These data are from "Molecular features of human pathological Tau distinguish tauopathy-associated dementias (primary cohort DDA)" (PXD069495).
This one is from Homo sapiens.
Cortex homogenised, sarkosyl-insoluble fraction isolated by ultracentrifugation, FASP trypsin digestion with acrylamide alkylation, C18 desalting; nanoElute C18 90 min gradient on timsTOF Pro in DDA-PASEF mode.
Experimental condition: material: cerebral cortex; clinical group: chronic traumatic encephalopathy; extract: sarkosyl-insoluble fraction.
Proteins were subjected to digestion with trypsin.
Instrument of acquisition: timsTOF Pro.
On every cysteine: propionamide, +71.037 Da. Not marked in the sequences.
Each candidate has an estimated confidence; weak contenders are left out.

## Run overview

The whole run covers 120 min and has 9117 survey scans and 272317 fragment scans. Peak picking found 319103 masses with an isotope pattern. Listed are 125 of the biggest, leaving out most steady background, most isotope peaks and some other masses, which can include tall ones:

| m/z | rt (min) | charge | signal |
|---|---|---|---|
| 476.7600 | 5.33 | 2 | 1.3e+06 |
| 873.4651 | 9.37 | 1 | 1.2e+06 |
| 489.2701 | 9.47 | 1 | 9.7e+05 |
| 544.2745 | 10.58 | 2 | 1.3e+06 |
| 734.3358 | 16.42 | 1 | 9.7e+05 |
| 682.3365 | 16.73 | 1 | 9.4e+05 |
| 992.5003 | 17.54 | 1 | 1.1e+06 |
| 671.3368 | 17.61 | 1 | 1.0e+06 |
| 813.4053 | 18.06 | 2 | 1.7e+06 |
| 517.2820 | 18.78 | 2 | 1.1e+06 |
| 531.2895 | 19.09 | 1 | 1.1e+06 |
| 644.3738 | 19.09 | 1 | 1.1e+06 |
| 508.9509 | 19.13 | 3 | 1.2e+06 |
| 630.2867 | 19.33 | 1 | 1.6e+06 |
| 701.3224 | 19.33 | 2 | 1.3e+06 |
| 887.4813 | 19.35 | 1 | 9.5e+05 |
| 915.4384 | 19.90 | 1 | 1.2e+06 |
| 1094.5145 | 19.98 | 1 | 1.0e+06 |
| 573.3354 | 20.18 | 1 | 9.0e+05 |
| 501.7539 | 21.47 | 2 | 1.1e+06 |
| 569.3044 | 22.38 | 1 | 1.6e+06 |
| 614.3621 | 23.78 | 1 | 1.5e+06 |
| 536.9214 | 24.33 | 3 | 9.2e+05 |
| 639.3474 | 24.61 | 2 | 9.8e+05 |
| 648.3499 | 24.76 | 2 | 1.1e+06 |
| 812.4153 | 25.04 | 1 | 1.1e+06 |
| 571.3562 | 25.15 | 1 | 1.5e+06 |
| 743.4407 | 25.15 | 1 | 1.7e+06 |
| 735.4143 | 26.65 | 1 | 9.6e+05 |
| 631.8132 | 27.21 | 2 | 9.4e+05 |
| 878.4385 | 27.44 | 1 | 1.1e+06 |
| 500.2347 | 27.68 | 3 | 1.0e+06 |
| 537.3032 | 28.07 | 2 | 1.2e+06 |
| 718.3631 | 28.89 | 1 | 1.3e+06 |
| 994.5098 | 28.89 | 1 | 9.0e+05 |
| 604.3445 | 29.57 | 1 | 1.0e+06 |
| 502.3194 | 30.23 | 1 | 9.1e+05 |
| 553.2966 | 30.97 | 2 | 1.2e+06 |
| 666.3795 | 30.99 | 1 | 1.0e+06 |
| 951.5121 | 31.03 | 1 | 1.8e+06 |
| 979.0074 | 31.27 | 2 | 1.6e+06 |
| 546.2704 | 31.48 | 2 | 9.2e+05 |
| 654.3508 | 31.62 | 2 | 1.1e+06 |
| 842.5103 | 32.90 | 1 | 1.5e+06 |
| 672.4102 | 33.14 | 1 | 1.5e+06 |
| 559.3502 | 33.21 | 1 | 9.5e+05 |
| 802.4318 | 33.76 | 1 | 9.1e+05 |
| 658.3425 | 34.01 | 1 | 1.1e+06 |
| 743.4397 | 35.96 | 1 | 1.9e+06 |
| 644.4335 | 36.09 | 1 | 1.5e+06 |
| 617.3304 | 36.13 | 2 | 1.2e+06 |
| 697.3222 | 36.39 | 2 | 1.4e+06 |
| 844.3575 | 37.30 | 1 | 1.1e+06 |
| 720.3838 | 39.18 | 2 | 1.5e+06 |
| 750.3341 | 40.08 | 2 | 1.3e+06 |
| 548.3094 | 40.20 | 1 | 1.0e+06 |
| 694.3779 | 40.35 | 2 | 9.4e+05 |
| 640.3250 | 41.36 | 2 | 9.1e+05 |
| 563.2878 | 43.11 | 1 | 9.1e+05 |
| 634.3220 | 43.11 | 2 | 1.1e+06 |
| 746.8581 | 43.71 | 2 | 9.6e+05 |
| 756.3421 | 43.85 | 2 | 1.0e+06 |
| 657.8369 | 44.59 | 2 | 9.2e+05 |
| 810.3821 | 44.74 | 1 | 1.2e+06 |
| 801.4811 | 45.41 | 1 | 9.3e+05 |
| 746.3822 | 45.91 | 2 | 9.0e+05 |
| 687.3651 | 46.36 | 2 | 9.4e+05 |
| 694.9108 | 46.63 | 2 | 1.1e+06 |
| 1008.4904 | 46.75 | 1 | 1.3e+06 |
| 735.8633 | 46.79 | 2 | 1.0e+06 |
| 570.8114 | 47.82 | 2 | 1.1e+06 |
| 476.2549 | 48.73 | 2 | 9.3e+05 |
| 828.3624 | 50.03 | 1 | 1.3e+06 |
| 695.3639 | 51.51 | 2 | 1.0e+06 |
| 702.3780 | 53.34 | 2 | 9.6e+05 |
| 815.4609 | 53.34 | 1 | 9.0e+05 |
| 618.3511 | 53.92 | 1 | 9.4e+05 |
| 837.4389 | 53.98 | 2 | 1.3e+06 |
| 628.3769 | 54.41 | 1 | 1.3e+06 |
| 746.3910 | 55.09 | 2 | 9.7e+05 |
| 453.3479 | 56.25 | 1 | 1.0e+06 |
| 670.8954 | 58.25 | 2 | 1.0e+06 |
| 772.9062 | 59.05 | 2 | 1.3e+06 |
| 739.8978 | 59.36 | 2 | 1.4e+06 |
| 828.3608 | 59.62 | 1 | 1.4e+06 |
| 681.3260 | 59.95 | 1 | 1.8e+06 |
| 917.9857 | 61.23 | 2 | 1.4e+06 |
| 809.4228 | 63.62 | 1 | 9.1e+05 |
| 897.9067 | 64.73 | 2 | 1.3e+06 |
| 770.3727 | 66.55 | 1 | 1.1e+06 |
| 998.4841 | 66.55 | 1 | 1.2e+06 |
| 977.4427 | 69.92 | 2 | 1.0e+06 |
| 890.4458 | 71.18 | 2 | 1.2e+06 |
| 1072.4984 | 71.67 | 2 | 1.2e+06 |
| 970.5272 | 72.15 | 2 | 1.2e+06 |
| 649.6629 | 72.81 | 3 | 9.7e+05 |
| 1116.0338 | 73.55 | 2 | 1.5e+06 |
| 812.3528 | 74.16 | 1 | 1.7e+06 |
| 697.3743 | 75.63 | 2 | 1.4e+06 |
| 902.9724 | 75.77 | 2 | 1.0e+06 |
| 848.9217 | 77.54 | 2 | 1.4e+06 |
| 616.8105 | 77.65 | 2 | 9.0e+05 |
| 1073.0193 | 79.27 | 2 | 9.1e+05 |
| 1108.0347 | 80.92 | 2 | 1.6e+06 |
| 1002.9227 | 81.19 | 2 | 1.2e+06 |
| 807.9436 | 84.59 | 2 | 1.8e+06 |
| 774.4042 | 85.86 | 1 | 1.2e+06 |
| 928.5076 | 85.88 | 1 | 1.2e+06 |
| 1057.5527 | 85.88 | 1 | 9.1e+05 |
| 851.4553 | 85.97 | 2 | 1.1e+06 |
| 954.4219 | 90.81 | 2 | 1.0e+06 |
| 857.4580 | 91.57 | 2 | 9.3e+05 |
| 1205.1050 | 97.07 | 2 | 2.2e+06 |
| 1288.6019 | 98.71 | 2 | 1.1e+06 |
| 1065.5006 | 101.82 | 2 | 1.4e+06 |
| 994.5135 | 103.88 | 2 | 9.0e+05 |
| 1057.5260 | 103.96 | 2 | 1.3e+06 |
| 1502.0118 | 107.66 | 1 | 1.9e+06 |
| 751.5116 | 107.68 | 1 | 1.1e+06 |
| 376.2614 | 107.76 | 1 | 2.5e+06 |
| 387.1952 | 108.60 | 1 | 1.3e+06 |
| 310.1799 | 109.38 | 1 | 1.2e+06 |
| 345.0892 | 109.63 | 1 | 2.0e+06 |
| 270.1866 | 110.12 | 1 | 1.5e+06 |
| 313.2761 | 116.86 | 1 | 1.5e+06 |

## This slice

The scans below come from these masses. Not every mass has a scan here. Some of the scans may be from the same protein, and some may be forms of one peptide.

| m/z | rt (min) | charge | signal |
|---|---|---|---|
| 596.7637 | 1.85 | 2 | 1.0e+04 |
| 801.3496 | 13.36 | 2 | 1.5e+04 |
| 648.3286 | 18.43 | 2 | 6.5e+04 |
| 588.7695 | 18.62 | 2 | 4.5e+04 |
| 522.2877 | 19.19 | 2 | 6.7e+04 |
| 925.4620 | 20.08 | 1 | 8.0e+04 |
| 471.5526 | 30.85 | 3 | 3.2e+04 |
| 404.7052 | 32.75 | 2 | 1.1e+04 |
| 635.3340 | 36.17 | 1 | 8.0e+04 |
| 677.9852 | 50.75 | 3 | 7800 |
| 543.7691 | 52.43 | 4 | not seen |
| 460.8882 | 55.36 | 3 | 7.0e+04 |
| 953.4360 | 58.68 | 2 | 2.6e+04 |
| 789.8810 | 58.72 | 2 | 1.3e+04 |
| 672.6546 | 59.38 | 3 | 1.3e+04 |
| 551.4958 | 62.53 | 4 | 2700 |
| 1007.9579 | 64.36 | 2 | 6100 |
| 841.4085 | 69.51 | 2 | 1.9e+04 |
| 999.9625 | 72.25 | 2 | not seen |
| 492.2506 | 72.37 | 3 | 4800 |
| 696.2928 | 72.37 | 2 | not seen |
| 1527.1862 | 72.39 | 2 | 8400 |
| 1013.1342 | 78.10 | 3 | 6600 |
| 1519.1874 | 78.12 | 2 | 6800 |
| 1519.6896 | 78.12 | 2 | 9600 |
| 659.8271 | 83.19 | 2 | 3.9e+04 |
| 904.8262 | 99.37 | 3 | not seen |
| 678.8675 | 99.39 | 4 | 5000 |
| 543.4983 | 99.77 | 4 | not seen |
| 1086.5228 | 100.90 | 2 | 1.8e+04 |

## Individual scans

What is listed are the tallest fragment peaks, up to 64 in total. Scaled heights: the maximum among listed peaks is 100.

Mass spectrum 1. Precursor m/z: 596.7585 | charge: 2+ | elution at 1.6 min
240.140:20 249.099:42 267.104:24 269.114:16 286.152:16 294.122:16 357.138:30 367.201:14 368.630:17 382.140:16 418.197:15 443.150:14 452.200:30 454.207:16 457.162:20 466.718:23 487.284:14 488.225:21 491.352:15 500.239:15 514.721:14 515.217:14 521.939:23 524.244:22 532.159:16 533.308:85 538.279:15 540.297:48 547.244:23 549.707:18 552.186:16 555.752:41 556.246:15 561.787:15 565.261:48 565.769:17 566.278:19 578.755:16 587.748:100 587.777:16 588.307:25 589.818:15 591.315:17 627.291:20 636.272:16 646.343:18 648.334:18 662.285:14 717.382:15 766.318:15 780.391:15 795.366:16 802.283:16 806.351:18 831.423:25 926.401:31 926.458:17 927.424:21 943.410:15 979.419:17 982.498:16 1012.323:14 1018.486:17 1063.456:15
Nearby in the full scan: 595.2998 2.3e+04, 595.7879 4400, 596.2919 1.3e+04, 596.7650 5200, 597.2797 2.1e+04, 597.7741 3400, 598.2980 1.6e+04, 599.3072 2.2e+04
Putative peptide: EHMM[+15.9949]DGVTTR (confidence 98%)
Protein: Protein kinase C alpha type (PRKCA, P17252)
Assigned peaks: 533.308 y(5), 648.334 y(6), 795.366 y(7), 926.401 y(8), 1063.456 y(9), 267.104 b(2), 249.099 b(2)-H2O, 587.748 precursor-H2O^2

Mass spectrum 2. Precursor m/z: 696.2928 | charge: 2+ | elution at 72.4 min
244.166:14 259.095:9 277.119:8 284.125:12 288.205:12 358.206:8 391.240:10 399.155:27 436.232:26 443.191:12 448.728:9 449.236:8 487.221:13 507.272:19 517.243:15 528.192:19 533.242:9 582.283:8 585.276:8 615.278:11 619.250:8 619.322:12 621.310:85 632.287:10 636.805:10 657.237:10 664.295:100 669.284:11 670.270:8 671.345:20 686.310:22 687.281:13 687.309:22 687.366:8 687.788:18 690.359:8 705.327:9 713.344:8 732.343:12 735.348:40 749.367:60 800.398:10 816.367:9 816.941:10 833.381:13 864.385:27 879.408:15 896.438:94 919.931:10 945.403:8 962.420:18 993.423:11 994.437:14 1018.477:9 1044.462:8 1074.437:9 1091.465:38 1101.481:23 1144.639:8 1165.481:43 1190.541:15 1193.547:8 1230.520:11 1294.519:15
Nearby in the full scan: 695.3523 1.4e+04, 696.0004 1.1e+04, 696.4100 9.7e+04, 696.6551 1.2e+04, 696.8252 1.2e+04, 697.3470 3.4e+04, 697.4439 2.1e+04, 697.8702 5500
Putative peptide: PEGDEEGNM[+15.9949]ELR (confidence 99%)
Protein: Protein kinase C alpha type (PRKCA, P17252)
Assigned peaks: 288.205 y(2), 735.348 y(6), 864.385 y(7), 993.423 y(8), 1165.481 y(10), 1294.519 y(11), 284.125 b(3), 399.155 b(4), 528.192 b(5), 657.237 b(6), 671.345 y(6)-CH4SO, 1044.462 y(9)-CH4SO, 1101.481 y(10)-CH4SO, 1230.520 y(11)-CH4SO, 664.295 precursor-CH4SO^2, 687.281 precursor-H2O^2, 687.788 precursor-NH3^2

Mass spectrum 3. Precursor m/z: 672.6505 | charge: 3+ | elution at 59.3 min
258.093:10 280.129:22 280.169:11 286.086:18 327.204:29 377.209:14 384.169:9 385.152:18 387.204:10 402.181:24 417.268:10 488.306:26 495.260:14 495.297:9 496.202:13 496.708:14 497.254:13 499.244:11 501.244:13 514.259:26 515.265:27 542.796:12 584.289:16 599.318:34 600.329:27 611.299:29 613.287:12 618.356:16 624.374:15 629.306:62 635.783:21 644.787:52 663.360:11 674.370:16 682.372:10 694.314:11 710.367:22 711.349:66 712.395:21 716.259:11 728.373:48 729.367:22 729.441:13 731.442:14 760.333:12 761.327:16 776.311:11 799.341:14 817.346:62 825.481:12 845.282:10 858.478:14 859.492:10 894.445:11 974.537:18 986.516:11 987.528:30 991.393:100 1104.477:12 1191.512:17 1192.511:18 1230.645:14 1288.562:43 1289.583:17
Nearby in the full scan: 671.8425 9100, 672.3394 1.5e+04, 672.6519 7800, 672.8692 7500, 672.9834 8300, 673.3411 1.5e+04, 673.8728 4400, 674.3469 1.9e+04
Putative peptide: QCVINVPSLCGMDHTEK (confidence 99%)
Protein: Protein kinase C alpha type (PRKCA, P17252)
Assigned peaks: 377.209 y(3), 514.259 y(4), 760.333 y(6), 817.346 y(7), 991.393 y(8), 496.202 y(8)^2, 1104.477 y(9), 1191.512 y(10), 1288.562 y(11), 644.787 y(11)^2, 694.314 y(12)^2, 402.181 b(3), 515.265 b(4), 629.306 b(5), 728.373 b(6), 799.341 y(7)-H2O, 635.783 y(11)-H2O^2, 286.086 b(2)-NH3, 384.169 b(3)-H2O, 385.152 b(3)-NH3, 497.254 b(4)-H2O, 611.299 b(5)-H2O, 710.367 b(6)-H2O, 711.349 b(6)-NH3, 894.445 b(8)-H2O, 327.204 int(VIN), 387.204 int(CVI), 501.244 int(CVIN), 1192.511 y(10) 13C

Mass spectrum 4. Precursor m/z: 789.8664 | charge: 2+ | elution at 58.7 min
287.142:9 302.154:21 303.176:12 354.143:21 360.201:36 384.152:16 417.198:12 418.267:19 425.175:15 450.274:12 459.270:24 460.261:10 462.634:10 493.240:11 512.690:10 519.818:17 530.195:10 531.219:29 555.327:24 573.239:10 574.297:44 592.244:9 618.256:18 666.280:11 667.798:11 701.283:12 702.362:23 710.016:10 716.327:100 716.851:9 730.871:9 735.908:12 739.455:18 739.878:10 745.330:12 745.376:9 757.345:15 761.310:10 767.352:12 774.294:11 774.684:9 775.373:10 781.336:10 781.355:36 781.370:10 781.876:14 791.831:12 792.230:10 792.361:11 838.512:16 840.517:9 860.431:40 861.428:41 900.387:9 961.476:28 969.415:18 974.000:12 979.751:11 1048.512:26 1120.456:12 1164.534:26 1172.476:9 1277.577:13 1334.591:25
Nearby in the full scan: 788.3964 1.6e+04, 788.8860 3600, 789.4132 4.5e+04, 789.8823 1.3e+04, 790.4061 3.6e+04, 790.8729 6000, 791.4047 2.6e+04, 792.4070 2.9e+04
Putative peptide: FPGNDSTASQDVANR (confidence 99%)
Protein: Protein kinase C alpha type (PRKCA, P17252)
Assigned peaks: 360.201 y(3), 459.270 y(4), 574.297 y(5), 702.362 y(6), 860.431 y(8), 961.476 y(9), 1048.512 y(10), 1277.577 y(12), 1334.591 y(13), 667.798 y(13)^2, 716.327 y(14)^2, 302.154 b(3), 531.219 b(5), 618.256 b(6), 1120.456 b(11), 701.283 b(7)-H2O, 781.355 precursor-NH3^2, 384.152 int(PGND), 861.428 y(8) 13C

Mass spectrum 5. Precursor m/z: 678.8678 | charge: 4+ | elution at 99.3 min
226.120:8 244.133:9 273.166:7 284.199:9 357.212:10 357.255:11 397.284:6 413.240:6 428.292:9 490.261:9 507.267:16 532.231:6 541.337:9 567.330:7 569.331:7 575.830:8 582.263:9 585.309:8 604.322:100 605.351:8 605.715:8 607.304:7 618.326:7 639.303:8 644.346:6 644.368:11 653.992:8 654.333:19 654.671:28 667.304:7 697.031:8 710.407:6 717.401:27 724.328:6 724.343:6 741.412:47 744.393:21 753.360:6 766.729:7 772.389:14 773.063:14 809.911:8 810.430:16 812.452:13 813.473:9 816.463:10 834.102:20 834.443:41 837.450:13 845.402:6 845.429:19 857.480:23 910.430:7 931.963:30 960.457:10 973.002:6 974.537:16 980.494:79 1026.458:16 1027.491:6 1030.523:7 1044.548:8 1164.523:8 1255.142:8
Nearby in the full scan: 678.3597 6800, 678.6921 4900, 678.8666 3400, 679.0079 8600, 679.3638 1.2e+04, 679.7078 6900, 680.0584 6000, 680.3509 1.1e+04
Putative peptide: VLALLDKPPFLTQLHSCFQTVDR (confidence 99%)
Protein: Protein kinase C alpha type (PRKCA, P17252)
Assigned peaks: 490.261 y(4), 618.326 y(5), 1026.458 y(8), 582.263 y(9)^2, 753.360 y(12)^2, 809.911 y(13)^2, 931.963 y(15)^2, 980.494 y(16)^2, 653.992 y(16)^3, 1044.548 y(17)^2, 810.430 y(20)^3, 834.102 y(21)^3, 284.199 b(3), 397.284 b(4), 974.537 b(17)^2, 710.407 b(13)-NH3^2, 357.212 int(LDK), 413.240 int(ALLD), 834.443 y(21)^3 13C
Likely also present: VLGDIHTTLLSAVIPNAFR, 3+, precursor 679.72. Ions: 507.267 y(4), 604.322 y(5), 717.401 y(6), 837.450 b(8)

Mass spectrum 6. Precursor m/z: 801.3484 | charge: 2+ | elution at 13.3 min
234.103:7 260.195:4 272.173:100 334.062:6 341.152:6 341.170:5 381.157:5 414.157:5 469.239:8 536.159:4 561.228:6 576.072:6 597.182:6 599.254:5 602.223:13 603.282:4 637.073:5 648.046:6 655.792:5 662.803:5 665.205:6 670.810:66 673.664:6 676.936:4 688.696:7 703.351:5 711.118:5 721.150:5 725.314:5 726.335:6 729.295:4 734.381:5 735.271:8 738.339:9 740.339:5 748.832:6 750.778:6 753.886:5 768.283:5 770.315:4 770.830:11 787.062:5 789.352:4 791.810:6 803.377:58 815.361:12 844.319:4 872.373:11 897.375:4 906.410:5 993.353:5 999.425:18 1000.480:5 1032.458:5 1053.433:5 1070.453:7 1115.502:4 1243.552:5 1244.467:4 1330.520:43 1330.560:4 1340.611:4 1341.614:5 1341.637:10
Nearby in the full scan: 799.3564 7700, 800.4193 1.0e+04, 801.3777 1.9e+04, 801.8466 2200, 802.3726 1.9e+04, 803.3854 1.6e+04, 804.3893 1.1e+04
Putative peptide: SCPGADKGPDTDDPR (confidence 99%)
Protein: Protein kinase C alpha type (PRKCA, P17252)
Assigned peaks: 272.173 y(2), 603.282 y(5), 815.361 y(7), 872.373 y(8), 1000.480 y(9), 1115.502 y(10), 1243.552 y(12), 1340.611 y(13), 670.810 y(13)^2, 602.223 b(6), 999.425 b(10), 1330.520 b(13), 748.832 y(14)-H2O^2, 770.315 b(8)-NH3, 599.254 b(12)-H2O^2, 469.239 int(PGADK), 1341.614 y(13) 13C

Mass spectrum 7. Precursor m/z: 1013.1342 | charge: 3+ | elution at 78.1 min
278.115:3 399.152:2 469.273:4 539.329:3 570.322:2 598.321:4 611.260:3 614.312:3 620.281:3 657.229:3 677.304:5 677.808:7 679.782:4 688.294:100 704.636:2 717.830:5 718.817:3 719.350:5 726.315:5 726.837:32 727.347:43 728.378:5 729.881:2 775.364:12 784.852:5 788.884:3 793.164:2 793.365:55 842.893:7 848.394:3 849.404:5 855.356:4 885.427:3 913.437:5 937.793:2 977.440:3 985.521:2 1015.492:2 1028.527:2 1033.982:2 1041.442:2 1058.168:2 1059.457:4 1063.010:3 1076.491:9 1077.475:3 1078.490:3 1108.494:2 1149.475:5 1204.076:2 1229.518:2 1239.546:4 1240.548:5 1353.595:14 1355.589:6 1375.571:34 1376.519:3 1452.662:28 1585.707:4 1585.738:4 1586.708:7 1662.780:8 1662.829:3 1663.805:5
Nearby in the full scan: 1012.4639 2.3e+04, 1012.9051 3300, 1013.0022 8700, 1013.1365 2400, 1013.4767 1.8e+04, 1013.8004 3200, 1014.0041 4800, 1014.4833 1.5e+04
Putative peptide: LLNQEEGEYYNVPIPEGDEEGNMELR (confidence 90%)
Protein: Protein kinase C alpha type (PRKCA, P17252)
Assigned peaks: 719.350 y(6), 848.394 y(7), 977.440 y(8), 1149.475 y(10), 1375.571 y(12), 688.294 y(12)^2, 1585.707 y(14), 793.365 y(14)^2, 842.893 y(15)^2, 469.273 b(4), 598.321 b(5), 913.437 b(8), 1076.491 b(9), 1239.546 b(10), 1353.595 b(11), 1452.662 b(12), 1662.780 b(14), 679.782 y(12)-NH3^2, 784.852 y(14)-NH3^2, 1059.457 b(9)-NH3, 570.322 a(5), 885.427 a(8), 278.115 int(YN), 399.152 int(PEGD), 1240.548 b(10) 13C, 1586.708 y(14) 13C

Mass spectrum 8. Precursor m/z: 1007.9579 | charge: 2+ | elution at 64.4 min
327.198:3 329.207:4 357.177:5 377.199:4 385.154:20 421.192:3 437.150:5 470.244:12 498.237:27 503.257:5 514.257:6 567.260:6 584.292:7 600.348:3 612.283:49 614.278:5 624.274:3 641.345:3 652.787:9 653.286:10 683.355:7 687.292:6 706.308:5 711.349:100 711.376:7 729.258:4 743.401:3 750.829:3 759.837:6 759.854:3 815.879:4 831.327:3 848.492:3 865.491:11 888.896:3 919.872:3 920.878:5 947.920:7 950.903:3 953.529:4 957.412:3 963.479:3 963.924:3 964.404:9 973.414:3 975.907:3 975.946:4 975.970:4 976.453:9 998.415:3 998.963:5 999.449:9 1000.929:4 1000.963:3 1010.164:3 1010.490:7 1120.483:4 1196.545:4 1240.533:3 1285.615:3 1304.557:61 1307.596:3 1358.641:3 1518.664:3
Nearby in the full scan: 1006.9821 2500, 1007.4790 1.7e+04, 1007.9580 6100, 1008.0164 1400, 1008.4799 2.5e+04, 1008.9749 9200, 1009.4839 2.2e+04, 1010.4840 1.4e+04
Putative peptide: [-17.0265]-QCVINVPSLCGM[+15.9949]DHTEK (confidence 90%)
Protein: Protein kinase C alpha type (PRKCA, P17252)
Assigned peaks: 377.199 y(3), 514.257 y(4), 1120.483 y(9), 1304.557 y(11), 652.787 y(11)^2, 815.879 y(14)^2, 385.154 b(3), 498.237 b(4), 612.283 b(5), 711.349 b(6), 750.829 y(13)-NH3^2, 470.244 a(4), 683.355 a(6), 998.963 precursor-H2O^2, 999.449 precursor-NH3^2, 653.286 y(11)^2 13C

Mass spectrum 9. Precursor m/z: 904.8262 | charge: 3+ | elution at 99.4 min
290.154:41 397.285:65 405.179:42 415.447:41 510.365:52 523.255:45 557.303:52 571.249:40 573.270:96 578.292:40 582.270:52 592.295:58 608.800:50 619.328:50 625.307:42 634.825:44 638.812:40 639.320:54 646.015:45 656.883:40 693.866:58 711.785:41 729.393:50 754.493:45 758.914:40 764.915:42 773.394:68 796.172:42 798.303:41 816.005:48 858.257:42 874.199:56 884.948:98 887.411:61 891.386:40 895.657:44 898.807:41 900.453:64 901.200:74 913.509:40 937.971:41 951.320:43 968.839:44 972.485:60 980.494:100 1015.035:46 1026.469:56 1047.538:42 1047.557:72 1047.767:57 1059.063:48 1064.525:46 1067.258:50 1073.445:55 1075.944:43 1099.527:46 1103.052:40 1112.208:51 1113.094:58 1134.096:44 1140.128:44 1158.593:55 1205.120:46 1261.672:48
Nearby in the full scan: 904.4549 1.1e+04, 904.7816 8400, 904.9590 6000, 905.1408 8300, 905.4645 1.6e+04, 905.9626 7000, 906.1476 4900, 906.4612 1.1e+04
Same neutral mass as scan 5, at another charge and at about the same time. Shared peaks include scan 5's b(4), y(8), y(9)^2 and y(16)^2.
Putative peptide: VLALLDKPPFLTQLHSCFQTVDR (confidence 90%)
Protein: Protein kinase C alpha type (PRKCA, P17252)
Assigned peaks: 1026.469 y(8), 582.270 y(9)^2, 638.812 y(10)^2, 980.494 y(16)^2, 1158.593 y(19)^2, 397.285 b(4), 510.365 b(5), 573.270 y(9)-H2O^2, 898.807 precursor-H2O^3

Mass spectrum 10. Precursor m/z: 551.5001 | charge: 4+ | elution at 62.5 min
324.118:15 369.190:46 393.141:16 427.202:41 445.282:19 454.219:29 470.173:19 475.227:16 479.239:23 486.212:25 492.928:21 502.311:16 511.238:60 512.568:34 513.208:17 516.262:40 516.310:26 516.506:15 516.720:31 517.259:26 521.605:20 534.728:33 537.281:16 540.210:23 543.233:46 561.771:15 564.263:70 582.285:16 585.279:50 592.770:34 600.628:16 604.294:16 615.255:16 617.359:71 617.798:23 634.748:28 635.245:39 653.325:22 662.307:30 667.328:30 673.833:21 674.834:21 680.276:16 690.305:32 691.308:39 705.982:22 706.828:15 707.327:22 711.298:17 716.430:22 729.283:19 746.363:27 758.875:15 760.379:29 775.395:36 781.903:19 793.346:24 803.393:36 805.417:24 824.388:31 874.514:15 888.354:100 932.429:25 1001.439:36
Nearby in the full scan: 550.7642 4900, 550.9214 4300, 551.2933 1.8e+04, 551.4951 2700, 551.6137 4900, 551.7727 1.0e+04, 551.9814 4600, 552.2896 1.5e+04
Putative peptide: EPDCFKDIVNM[+15.9949]LM[+15.9949]HHDR (confidence 99%)
Protein: Glycogen phosphorylase, brain form (PYGB, P11216)
Assigned peaks: 427.202 y(3), 564.263 y(4), 711.298 y(5), 824.388 y(6), 486.212 y(7)^2, 543.233 y(8)^2, 592.770 y(9)^2, 706.828 y(11)^2, 690.305 b(11)^2, 760.379 y(6)-CH4SO, 511.238 y(8)-CH4SO^2, 534.728 y(8)-NH3^2, 324.118 b(3)-H2O, 888.354 b(7)-H2O, 1001.439 b(8)-H2O, 707.327 y(11)^2 13C

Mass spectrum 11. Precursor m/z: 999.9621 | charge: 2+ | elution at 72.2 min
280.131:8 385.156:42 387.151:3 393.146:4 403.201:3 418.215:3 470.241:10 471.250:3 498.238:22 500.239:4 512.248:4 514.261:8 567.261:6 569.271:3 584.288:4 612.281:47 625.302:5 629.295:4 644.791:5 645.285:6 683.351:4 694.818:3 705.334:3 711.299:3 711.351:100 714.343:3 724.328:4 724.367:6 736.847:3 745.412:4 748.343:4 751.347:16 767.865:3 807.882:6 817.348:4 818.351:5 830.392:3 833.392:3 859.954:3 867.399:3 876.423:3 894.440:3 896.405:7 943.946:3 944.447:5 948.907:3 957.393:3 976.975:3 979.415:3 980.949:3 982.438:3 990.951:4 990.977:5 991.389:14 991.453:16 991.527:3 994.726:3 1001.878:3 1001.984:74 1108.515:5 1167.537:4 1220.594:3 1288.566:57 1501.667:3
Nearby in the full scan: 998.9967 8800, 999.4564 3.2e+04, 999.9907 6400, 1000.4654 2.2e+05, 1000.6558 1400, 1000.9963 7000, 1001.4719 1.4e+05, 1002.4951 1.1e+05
Compared with scan 8, the neutral mass is about 15.99 Da lighter. The peaks in common include scan 8's b(3), b(4), b(5), b(6) and y(4). Shifted by that mass, divided by the ion's charge: scan 8's y(11) to 1288.566, y(11)^2 to 644.791, y(14)^2 to 807.882.
Putative peptide: [-17.0265]-QCVINVPSLCGMDHTEK (confidence 99%)
Protein: Protein kinase C alpha type (PRKCA, P17252)
Assigned peaks: 514.261 y(4), 629.295 y(5), 817.348 y(7), 991.389 y(8), 1288.566 y(11), 644.791 y(11)^2, 1501.667 y(13), 751.347 y(13)^2, 807.882 y(14)^2, 944.447 y(16)^2, 385.156 b(3), 498.238 b(4), 612.281 b(5), 711.351 b(6), 470.241 a(4), 584.288 a(5), 683.351 a(6), 990.951 precursor-H2O^2, 991.453 precursor-NH3^2

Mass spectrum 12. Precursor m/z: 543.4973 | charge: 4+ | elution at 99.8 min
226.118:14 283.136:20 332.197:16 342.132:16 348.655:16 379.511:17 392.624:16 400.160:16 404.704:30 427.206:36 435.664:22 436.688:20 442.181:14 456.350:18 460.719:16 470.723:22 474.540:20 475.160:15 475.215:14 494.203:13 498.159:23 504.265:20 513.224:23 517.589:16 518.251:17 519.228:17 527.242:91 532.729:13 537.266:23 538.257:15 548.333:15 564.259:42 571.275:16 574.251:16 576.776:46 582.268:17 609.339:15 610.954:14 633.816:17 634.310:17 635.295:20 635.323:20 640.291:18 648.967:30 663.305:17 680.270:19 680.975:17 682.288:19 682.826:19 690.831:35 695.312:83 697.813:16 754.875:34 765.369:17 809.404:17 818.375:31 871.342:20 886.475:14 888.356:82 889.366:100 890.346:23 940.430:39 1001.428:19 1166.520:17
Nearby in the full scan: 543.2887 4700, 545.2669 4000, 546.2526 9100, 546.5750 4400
Against scan 10, the neutral mass is about 32.01 Da lighter. Shared peaks include that scan's y(3) and y(4). Moved by the same mass, divided by the ion's charge: that scan's y(9)^2 to 576.776, y(11)^2 to 690.831.
Putative peptide: EPDCFKDIVNMLMHHDR (confidence 90%)
Protein: Glycogen phosphorylase, brain form (PYGB, P11216)
Assigned peaks: 427.206 y(3), 564.259 y(4), 695.312 y(5), 404.704 y(6)^2, 527.242 y(8)^2, 576.776 y(9)^2, 690.831 y(11)^2, 754.875 y(12)^2, 648.967 y(15)^3, 342.132 b(3), 582.268 b(14)^3, 888.356 b(7)-H2O

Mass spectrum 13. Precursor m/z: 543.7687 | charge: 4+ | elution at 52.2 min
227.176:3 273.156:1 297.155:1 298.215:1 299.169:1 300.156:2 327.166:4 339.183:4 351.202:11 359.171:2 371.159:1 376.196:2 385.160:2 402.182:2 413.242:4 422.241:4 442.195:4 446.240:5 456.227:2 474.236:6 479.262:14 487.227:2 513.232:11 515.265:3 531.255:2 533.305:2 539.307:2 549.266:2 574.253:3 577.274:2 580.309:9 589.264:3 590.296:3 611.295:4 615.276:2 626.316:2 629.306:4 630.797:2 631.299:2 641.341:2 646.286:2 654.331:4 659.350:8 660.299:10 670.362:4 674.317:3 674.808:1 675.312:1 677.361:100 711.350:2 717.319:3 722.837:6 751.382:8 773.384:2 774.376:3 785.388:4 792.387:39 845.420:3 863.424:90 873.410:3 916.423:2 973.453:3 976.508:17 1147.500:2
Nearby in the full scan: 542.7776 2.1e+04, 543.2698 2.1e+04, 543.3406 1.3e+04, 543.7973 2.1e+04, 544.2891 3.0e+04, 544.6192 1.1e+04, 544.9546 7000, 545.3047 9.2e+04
Relative to scan 3, the neutral mass is about 156.12 Da heavier. Shared peaks include scan 3's b(3), b(4) and b(5). Shifted by that mass, divided by the ion's charge: that scan's y(4) to 670.362 (y(5) here), y(7) to 973.453 (y(8) here), y(8) to 1147.500 (y(9) here), y(8)^2 to 574.253 (y(9)^2 here), y(11)^2 to 722.837 (y(12)^2 here).
Putative peptide: QCVINVPSLCGMDHTEKR (confidence 90%)
Protein: Protein kinase C alpha type (PRKCA, P17252)
Assigned peaks: 533.305 y(4), 670.362 y(5), 785.388 y(6), 916.423 y(7), 973.453 y(8), 487.227 y(8)^2, 1147.500 y(9), 574.253 y(9)^2, 630.797 y(10)^2, 674.317 y(11)^2, 722.837 y(12)^2, 402.182 b(3), 515.265 b(4), 629.306 b(5), 385.160 b(3)-NH3, 611.295 b(5)-H2O, 711.350 b(6)-NH3, 631.299 y(10)^2 13C

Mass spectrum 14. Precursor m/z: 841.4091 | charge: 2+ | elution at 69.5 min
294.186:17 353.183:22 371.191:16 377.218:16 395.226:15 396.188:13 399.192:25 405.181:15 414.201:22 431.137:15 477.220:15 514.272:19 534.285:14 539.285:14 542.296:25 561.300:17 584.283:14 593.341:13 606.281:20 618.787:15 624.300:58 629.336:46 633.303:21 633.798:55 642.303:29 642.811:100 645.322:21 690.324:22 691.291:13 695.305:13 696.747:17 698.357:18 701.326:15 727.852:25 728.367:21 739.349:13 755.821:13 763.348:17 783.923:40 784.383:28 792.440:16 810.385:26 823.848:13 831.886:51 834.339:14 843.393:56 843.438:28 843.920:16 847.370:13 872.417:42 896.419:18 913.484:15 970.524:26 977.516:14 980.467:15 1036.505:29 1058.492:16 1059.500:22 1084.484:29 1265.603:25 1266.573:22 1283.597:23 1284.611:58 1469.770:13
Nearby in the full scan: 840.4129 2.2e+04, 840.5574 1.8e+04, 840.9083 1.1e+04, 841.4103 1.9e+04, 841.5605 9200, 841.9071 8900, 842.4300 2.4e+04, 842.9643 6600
Putative peptide: STLN[-17.0265]PQWNESFTFK (confidence 30%); else another sequence or form (confidence 70%)
Protein: Protein kinase C alpha type (PRKCA, P17252), if the peptide is right
Assigned peaks: 294.186 y(2), 395.226 y(3), 542.296 y(4), 629.336 y(5), 872.417 y(7), 1058.492 y(8), 1283.597 y(10), 642.303 y(10)^2, 399.192 b(4), 624.300 b(6), 810.385 b(7), 377.218 y(3)-H2O, 1265.603 y(10)-H2O, 1266.573 y(10)-NH3, 633.303 y(10)-H2O^2, 633.798 y(10)-NH3^2, 606.281 b(6)-H2O, 371.191 a(4)

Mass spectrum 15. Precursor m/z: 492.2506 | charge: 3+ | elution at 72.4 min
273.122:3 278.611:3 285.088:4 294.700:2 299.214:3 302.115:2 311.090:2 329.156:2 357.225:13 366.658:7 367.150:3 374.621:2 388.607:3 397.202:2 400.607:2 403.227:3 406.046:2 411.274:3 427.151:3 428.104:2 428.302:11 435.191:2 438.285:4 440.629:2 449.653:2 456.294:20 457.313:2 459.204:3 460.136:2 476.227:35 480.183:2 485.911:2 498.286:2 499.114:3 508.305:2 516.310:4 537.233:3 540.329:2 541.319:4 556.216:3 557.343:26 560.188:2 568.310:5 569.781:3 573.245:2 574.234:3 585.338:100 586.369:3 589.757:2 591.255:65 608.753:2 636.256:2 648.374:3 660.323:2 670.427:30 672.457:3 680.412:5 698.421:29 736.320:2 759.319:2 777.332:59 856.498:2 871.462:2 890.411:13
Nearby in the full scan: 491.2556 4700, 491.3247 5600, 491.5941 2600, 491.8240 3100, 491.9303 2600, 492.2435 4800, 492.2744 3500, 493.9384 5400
Putative peptide: RLSVEIWDWDR (confidence 99%)
Protein: Protein kinase C alpha type (PRKCA, P17252)
Assigned peaks: 476.227 y(3), 591.255 y(4), 777.332 y(5), 890.411 y(6), 357.225 b(3), 456.294 b(4), 585.338 b(5), 698.421 b(6), 273.122 y(2)-NH3, 459.204 y(3)-NH3, 573.245 y(4)-H2O, 759.319 y(5)-H2O, 438.285 b(4)-H2O, 568.310 b(5)-NH3, 680.412 b(6)-H2O, 428.302 a(4), 557.343 a(5), 670.427 a(6), 302.115 int(WD)

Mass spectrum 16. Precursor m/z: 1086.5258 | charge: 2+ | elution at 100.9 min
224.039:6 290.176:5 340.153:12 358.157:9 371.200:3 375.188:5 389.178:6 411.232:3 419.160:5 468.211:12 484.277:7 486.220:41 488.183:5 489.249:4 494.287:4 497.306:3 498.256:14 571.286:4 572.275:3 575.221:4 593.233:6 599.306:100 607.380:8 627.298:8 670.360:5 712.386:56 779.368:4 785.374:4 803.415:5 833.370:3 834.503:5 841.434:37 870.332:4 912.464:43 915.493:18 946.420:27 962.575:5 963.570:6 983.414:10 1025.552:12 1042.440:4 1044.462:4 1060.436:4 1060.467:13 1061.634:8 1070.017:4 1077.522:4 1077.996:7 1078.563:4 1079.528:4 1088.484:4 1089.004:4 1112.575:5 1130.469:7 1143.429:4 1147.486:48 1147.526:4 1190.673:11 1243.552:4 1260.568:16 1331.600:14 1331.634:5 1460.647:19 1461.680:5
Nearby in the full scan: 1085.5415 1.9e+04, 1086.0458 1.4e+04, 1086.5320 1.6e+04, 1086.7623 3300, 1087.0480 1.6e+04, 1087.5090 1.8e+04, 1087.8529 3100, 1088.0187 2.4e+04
Compared with scan 3, the neutral mass is about 156.11 Da heavier. Moved by the same mass: scan 3's y(4) to 670.360 (y(5) here), y(8) to 1147.486 (y(9) here), y(9) to 1260.568 (y(10) here).
Putative peptide: QCVINVPSLCGMDHTEKR (confidence 60%); else another sequence or form (confidence 40%)
Protein: Protein kinase C alpha type (PRKCA, P17252), if the peptide is right
Assigned peaks: 670.360 y(5), 1147.486 y(9), 1260.568 y(10), 912.464 b(8), 1025.552 b(9), 1130.469 y(9)-NH3, 1243.552 y(10)-NH3, 1077.522 precursor-H2O^2, 1077.996 precursor-NH3^2

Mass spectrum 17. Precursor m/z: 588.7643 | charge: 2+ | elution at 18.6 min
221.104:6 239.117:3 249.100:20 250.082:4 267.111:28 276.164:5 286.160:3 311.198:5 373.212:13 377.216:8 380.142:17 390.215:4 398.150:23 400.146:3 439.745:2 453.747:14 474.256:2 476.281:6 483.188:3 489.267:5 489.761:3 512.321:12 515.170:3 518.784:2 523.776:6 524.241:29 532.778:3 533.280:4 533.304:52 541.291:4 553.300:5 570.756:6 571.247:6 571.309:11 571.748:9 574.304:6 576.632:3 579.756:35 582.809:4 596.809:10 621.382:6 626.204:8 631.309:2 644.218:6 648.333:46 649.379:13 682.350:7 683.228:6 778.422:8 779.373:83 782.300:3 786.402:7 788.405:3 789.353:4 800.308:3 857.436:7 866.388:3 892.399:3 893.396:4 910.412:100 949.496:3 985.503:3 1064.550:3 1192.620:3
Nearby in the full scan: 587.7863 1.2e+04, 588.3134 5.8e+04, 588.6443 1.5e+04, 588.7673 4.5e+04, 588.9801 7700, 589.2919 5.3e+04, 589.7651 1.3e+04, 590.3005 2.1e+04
Against scan 1, the neutral mass is about 15.99 Da lighter. The peaks in common include scan 1's b(2), y(5) and y(6). Moved by the same mass: that scan's y(7) to 779.373, y(8) to 910.412.
Putative peptide: EHMMDGVTTR (confidence 99%)
Protein: Protein kinase C alpha type (PRKCA, P17252)
Assigned peaks: 276.164 y(2), 377.216 y(3), 476.281 y(4), 533.304 y(5), 648.333 y(6), 779.373 y(7), 910.412 y(8), 524.241 y(9)^2, 267.111 b(2), 398.150 b(3), 644.218 b(5), 800.308 b(7), 631.309 y(6)-NH3, 892.399 y(8)-H2O, 893.396 y(8)-NH3, 249.100 b(2)-H2O, 380.142 b(3)-H2O, 626.204 b(5)-H2O, 683.228 b(6)-H2O, 782.300 b(7)-H2O, 239.117 a(2), 579.756 precursor-H2O^2, 400.146 int(HMM)
Likely also present: LRLEHEQASQPTPEK, 3+, precursor 588.31. Ions: 373.212 y(3), 474.256 y(4), 512.321 b(4), 571.309 y(5), 649.379 b(5), 778.422 b(6), 786.402 y(7), 857.436 y(8), 985.503 y(9), 1064.550 b(9)

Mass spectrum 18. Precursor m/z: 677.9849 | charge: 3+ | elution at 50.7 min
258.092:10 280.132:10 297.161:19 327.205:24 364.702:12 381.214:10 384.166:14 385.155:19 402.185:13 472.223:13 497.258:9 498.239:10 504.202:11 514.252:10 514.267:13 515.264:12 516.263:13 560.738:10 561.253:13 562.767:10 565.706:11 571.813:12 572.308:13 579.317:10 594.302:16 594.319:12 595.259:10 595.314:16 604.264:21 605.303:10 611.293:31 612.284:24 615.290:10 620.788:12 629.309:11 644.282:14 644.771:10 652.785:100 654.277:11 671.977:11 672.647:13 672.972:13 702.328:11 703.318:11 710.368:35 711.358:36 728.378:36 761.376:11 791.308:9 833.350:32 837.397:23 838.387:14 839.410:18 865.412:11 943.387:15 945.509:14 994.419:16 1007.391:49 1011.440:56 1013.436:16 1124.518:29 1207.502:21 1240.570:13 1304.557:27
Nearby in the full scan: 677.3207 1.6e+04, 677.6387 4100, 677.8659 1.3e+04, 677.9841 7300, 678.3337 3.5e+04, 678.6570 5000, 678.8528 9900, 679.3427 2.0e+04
Against scan 3, this peptide measures about 16.00 Da heavier. The peaks in common include scan 3's b(3), b(4), b(5), b(6) and y(4). Moved by the same mass, divided by the ion's charge: that scan's y(7) to 833.350, y(8) to 1007.391, y(8)^2 to 504.202, y(10) to 1207.502, y(11) to 1304.557.
Putative peptide: QCVINVPSLCGM[+15.9949]DHTEK (confidence 99%)
Protein: Protein kinase C alpha type (PRKCA, P17252)
Assigned peaks: 514.267 y(4), 833.350 y(7), 1007.391 y(8), 504.202 y(8)^2, 560.738 y(9)^2, 1207.502 y(10), 604.264 y(10)^2, 1304.557 y(11), 652.785 y(11)^2, 702.328 y(12)^2, 865.412 y(15)^2, 402.185 b(3), 515.264 b(4), 629.309 b(5), 728.378 b(6), 595.259 y(10)-H2O^2, 1240.570 y(11)-CH4SO, 620.788 y(11)-CH4SO^2, 644.282 y(11)-NH3^2, 384.166 b(3)-H2O, 385.155 b(3)-NH3, 497.258 b(4)-H2O, 498.239 b(4)-NH3, 611.293 b(5)-H2O, 612.284 b(5)-NH3, 710.368 b(6)-H2O, 711.358 b(6)-NH3, 671.977 precursor-H2O^3, 327.205 int(VIN), 472.223 int(PSLC)

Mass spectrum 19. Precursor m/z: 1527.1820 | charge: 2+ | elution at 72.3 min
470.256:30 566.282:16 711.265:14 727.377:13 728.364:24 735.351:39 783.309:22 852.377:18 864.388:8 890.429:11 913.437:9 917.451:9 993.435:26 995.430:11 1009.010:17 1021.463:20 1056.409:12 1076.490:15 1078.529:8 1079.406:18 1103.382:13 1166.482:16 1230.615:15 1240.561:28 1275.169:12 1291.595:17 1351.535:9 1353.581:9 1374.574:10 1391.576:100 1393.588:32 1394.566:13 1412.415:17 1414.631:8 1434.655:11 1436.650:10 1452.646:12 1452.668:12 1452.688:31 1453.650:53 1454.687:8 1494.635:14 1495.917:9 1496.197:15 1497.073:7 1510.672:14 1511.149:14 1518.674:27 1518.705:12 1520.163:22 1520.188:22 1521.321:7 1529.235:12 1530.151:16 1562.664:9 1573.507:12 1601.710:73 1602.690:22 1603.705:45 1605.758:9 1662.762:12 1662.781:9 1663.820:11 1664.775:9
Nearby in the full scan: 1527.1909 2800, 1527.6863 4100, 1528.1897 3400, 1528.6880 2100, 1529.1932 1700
Against scan 7, the neutral mass is about 15.97 Da heavier. The peaks in common include scan 7's b(8), b(9), b(11), b(12) and b(14). Shifted by that mass: that scan's y(14) to 1601.710.
Putative peptide: LLNQEEGEYYNVPIPEGDEEGNM[+15.9949]ELR (confidence 90%)
Protein: Protein kinase C alpha type (PRKCA, P17252)
Assigned peaks: 735.351 y(6), 864.388 y(7), 993.435 y(8), 1391.576 y(12), 1601.710 y(14), 913.437 b(8), 1076.490 b(9), 1353.581 b(11), 1452.668 b(12), 1662.781 b(14), 1434.655 b(12)-H2O, 1518.674 precursor-NH3^2

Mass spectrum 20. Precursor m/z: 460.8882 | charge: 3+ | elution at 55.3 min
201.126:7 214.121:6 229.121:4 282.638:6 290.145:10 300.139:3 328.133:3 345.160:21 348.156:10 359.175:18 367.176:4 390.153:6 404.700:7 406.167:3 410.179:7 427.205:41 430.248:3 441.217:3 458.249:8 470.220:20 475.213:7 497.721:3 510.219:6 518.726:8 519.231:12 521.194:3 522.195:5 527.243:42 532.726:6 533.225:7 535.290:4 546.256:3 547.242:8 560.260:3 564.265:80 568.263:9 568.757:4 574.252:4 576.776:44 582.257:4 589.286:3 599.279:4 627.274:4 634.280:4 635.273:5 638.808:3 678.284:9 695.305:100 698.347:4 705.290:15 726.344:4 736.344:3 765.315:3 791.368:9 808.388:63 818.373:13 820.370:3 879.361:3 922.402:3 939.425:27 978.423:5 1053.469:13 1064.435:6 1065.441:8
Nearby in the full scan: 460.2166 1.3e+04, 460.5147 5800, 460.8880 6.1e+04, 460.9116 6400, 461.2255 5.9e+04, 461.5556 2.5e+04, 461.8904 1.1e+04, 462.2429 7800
Compared with scan 12, this peptide measures about 790.32 Da lighter. The peaks in common include that scan's y(3), y(4), y(5), y(6)^2, y(8)^2 and y(9)^2.
Putative peptide: DIVNMLMHHDR (confidence 99%)
Protein: Glycogen phosphorylase, brain form (PYGB, P11216) (or a close relative)
Assigned peaks: 290.145 y(2), 427.205 y(3), 564.265 y(4), 282.638 y(4)^2, 695.305 y(5), 348.156 y(5)^2, 808.388 y(6), 404.700 y(6)^2, 939.425 y(7), 470.220 y(7)^2, 1053.469 y(8), 527.243 y(8)^2, 576.776 y(9)^2, 229.121 b(2), 546.256 b(9)^2, 410.179 y(3)-NH3, 547.242 y(4)-NH3, 678.284 y(5)-NH3, 791.368 y(6)-NH3, 922.402 y(7)-NH3, 518.726 y(8)-NH3^2, 568.263 y(9)-NH3^2, 201.126 a(2), 345.160 int(VNM), 359.175 int(NML), 390.153 int(HHD), 406.167 int(MHH), 521.194 int(MHHD)

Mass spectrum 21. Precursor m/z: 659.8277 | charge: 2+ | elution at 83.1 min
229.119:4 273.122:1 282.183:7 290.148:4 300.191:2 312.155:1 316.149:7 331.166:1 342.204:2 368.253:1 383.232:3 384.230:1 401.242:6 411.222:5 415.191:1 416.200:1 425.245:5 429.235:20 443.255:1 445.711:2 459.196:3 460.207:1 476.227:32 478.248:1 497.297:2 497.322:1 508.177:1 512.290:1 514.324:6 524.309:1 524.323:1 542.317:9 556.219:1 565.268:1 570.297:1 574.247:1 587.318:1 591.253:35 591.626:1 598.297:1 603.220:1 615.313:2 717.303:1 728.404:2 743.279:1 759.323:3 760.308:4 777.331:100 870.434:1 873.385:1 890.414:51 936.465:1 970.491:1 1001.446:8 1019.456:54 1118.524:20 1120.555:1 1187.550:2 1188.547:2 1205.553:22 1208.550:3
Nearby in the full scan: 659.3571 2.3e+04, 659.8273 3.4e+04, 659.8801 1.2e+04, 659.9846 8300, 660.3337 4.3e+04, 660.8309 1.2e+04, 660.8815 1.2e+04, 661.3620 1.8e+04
Compared with scan 15, this peptide measures about 156.09 Da lighter. Recurring here: that scan's y(3), y(4), y(5) and y(6).
Putative peptide: LSVEIWDWDR (confidence 99%)
Protein: Protein kinase C alpha type (PRKCA, P17252)
Assigned peaks: 290.148 y(2), 476.227 y(3), 591.253 y(4), 777.331 y(5), 890.414 y(6), 445.711 y(6)^2, 1019.456 y(7), 1118.524 y(8), 1205.553 y(9), 300.191 b(3), 429.235 b(4), 542.317 b(5), 728.404 b(6), 273.122 y(2)-NH3, 459.196 y(3)-NH3, 759.323 y(5)-H2O, 760.308 y(5)-NH3, 873.385 y(6)-NH3, 1001.446 y(7)-H2O, 1187.550 y(9)-H2O, 282.183 b(3)-H2O, 411.222 b(4)-H2O, 524.309 b(5)-H2O, 401.242 a(4), 514.324 a(5), 229.119 int(VE), 316.149 int(SVE), 342.204 int(VEI), 603.220 int(WDWD), 1188.547 y(9)-H2O 13C

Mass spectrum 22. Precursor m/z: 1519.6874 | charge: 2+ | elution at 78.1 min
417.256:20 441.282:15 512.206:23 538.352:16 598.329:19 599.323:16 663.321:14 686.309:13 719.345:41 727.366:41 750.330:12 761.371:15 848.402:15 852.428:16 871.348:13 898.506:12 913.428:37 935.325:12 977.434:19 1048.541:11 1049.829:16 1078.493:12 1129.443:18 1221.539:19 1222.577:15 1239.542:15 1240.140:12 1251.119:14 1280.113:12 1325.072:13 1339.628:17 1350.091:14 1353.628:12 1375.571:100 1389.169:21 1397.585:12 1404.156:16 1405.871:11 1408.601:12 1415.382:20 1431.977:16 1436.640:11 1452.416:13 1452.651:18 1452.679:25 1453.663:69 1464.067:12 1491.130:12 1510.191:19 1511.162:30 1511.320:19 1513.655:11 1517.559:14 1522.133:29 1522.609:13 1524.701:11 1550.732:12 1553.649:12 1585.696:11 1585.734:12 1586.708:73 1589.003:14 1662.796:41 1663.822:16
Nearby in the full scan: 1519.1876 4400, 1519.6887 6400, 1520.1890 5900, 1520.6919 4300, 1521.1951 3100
Relative to scan 7, this peptide measures about 0.98 Da heavier. Shared peaks include scan 7's b(5), b(8), b(10), y(6), y(7), y(8), y(12) and y(14). Moved by the same mass: scan 7's b(12) to 1453.663.
Putative peptide: LLNQEEGEYYN[+0.9840]VPIPEGDEEGNMELR (confidence 50%); else LLNQEEGEYYNVPIPEGDEEGNMELR with an M+1 precursor (confidence 5%); else another sequence or form (confidence 45%)
Protein: Protein kinase C alpha type (PRKCA, P17252), if the peptide is right
Assigned peaks (best match): 417.256 y(3), 719.345 y(6), 848.402 y(7), 977.434 y(8), 1375.571 y(12), 1585.734 y(14), 598.329 b(5), 727.366 b(6), 913.428 b(8), 1239.542 b(10), 1453.663 b(12), 1550.732 b(13), 1663.822 b(14), 1397.585 y(24)-H2O^2, 1221.539 b(10)-H2O, 1436.640 b(12)-NH3, 1511.162 precursor-NH3^2

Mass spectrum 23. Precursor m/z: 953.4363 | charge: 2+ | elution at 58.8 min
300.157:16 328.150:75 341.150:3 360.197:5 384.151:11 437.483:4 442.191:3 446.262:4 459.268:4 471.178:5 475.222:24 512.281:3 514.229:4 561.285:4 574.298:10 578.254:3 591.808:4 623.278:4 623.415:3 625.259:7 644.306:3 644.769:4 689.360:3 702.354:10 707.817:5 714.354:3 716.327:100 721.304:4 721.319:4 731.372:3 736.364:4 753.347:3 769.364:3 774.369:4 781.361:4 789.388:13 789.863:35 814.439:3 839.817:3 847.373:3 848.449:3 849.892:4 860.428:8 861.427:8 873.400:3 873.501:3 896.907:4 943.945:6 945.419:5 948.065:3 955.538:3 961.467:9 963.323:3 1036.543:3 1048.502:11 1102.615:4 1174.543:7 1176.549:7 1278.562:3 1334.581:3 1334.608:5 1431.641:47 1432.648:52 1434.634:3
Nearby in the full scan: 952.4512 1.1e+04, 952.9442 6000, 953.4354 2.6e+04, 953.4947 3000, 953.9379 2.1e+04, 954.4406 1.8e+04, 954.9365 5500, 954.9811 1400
Against scan 4, this peptide measures about 327.14 Da heavier. The peaks in common include that scan's y(4), y(5), y(6), y(8), y(9), y(10), y(13) and y(14)^2.
Putative peptide: [+42.0106]-ADVFPGNDSTASQDVANR (confidence 99%)
Protein: Protein kinase C alpha type (PRKCA, P17252)
Assigned peaks: 360.197 y(3), 459.268 y(4), 574.298 y(5), 702.354 y(6), 789.388 y(7), 860.428 y(8), 961.467 y(9), 1048.502 y(10), 1334.581 y(13), 1431.641 y(14), 716.327 y(14)^2, 789.863 y(15)^2, 896.907 y(17)^2, 328.150 b(3), 475.222 b(4), 707.817 y(14)-NH3^2, 781.361 y(15)-NH3^2, 300.157 a(3), 384.151 int(PGND), 861.427 y(8) 13C, 1432.648 y(14) 13C

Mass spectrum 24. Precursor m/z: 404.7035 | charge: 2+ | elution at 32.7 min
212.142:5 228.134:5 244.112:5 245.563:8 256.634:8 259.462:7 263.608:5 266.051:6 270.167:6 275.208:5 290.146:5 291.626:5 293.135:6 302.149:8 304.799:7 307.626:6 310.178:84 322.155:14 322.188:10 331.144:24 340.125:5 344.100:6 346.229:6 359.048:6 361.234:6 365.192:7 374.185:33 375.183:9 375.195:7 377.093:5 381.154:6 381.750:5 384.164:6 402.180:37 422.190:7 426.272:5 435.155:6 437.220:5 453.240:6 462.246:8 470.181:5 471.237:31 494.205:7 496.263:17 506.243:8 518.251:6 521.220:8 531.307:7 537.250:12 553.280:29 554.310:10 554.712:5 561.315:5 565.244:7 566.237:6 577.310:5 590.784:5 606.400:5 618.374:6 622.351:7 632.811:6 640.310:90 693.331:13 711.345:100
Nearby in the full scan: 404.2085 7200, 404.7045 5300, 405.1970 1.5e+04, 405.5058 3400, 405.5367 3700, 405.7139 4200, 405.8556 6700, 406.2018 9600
Putative peptide: PASGWYK (confidence 99%)
Protein: Protein kinase C alpha type (PRKCA, P17252)
Assigned peaks: 310.178 y(2), 496.263 y(3), 553.280 y(4), 640.310 y(5), 711.345 y(6), 693.331 y(6)-H2O, 228.134 a(3), 331.144 int(SGW), 402.180 int(ASGW), 494.205 int(SGWY)

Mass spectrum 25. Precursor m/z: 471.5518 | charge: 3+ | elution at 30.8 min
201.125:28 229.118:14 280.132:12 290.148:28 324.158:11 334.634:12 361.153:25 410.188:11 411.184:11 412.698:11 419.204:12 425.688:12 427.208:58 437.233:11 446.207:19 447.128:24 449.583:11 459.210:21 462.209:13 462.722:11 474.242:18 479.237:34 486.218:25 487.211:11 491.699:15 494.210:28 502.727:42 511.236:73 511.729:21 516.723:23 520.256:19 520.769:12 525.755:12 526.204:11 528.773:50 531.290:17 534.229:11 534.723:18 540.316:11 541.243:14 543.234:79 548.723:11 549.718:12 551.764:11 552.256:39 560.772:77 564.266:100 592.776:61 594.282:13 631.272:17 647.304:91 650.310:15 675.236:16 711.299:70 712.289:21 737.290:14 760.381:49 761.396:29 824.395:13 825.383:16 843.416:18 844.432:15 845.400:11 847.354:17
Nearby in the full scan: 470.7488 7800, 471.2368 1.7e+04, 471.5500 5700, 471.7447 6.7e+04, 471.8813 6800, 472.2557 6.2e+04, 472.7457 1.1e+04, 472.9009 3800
Against scan 20, this peptide measures about 31.99 Da heavier. Shared peaks include scan 20's b(2), y(2), y(3) and y(4). Moved by the same mass, divided by the ion's charge: scan 20's y(7)^2 to 486.218, y(8)^2 to 543.234, y(9)^2 to 592.776.
Putative peptide: DIVNM[+15.9949]LM[+15.9949]HHDR (confidence 99%)
Protein: Glycogen phosphorylase, brain form (PYGB, P11216) (or a close relative)
Assigned peaks: 290.148 y(2), 427.208 y(3), 564.266 y(4), 711.299 y(5), 824.395 y(6), 412.698 y(6)^2, 486.218 y(7)^2, 543.234 y(8)^2, 592.776 y(9)^2, 229.118 b(2), 410.188 y(3)-NH3, 647.304 y(5)-CH4SO, 511.236 y(8)-CH4SO^2, 534.229 y(8)-H2O^2, 534.723 y(8)-NH3^2, 560.772 y(9)-CH4SO^2, 201.125 a(2), 474.242 int(IVNM[+15.9949])

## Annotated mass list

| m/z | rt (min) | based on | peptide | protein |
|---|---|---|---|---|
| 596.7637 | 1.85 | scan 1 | EHMM[+15.9949]DGVTTR | PRKCA |
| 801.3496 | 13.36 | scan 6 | SCPGADKGPDTDDPR | PRKCA |
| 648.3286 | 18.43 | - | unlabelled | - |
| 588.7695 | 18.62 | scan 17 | EHMMDGVTTR | PRKCA |
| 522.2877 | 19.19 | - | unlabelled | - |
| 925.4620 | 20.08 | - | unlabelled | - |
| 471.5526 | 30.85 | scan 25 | DIVNM[+15.9949]LM[+15.9949]HHDR | PYGB (or a close relative) |
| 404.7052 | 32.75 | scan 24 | PASGWYK | PRKCA |
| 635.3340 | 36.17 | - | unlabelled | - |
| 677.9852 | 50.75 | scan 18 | QCVINVPSLCGM[+15.9949]DHTEK | PRKCA |
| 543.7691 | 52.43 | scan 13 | QCVINVPSLCGMDHTEKR | PRKCA |
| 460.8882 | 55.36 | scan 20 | DIVNMLMHHDR | PYGB (or a close relative) |
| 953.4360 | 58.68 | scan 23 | [+42.0106]-ADVFPGNDSTASQDVANR | PRKCA |
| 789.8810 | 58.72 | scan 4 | FPGNDSTASQDVANR | PRKCA |
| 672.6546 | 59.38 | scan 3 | QCVINVPSLCGMDHTEK | PRKCA |
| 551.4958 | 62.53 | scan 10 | EPDCFKDIVNM[+15.9949]LM[+15.9949]HHDR | PYGB |
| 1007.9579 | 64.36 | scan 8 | [-17.0265]-QCVINVPSLCGM[+15.9949]DHTEK | PRKCA |
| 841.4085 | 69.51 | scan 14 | STLN[-17.0265]PQWNESFTFK (only a guess) | PRKCA, if the peptide is right |
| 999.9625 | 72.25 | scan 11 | [-17.0265]-QCVINVPSLCGMDHTEK | PRKCA |
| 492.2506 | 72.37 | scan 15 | RLSVEIWDWDR | PRKCA |
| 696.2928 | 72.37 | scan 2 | PEGDEEGNM[+15.9949]ELR | PRKCA |
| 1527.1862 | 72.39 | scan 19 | LLNQEEGEYYNVPIPEGDEEGNM[+15.9949]ELR | PRKCA |
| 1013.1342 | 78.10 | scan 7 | LLNQEEGEYYNVPIPEGDEEGNMELR | PRKCA |
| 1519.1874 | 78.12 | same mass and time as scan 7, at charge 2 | LLNQEEGEYYNVPIPEGDEEGNMELR | PRKCA |
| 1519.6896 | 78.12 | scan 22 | LLNQEEGEYYN[+0.9840]VPIPEGDEEGNMELR (uncertain) | PRKCA, if the peptide is right |
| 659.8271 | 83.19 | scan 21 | LSVEIWDWDR | PRKCA |
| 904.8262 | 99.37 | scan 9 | VLALLDKPPFLTQLHSCFQTVDR | PRKCA |
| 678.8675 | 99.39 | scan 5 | VLALLDKPPFLTQLHSCFQTVDR | PRKCA |
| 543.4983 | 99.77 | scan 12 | EPDCFKDIVNMLMHHDR | PYGB |
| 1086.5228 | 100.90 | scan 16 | QCVINVPSLCGMDHTEKR (uncertain) | PRKCA, if the peptide is right |

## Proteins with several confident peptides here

- Scans 1, 2, 3, 4, 5, 6, 7, 8, 9, 11, 13, 15, 17, 18, 19, 21, 23 and 24: 12 peptides of Protein kinase C alpha type (PRKCA, P17252). These scans cover residues 2-19, 85-99, 142-159, 239-249, 270-302, 390-412 and 487-496 of its 672 residues. Scans 14, 16 and 22 may belong here too.
- Scans 10, 12, 20 and 25: 2 peptides of Glycogen phosphorylase, brain form (PYGB, P11216). These scans cover residues 755-771 of its 843 residues. 1 of the peptides could also come from a close relative.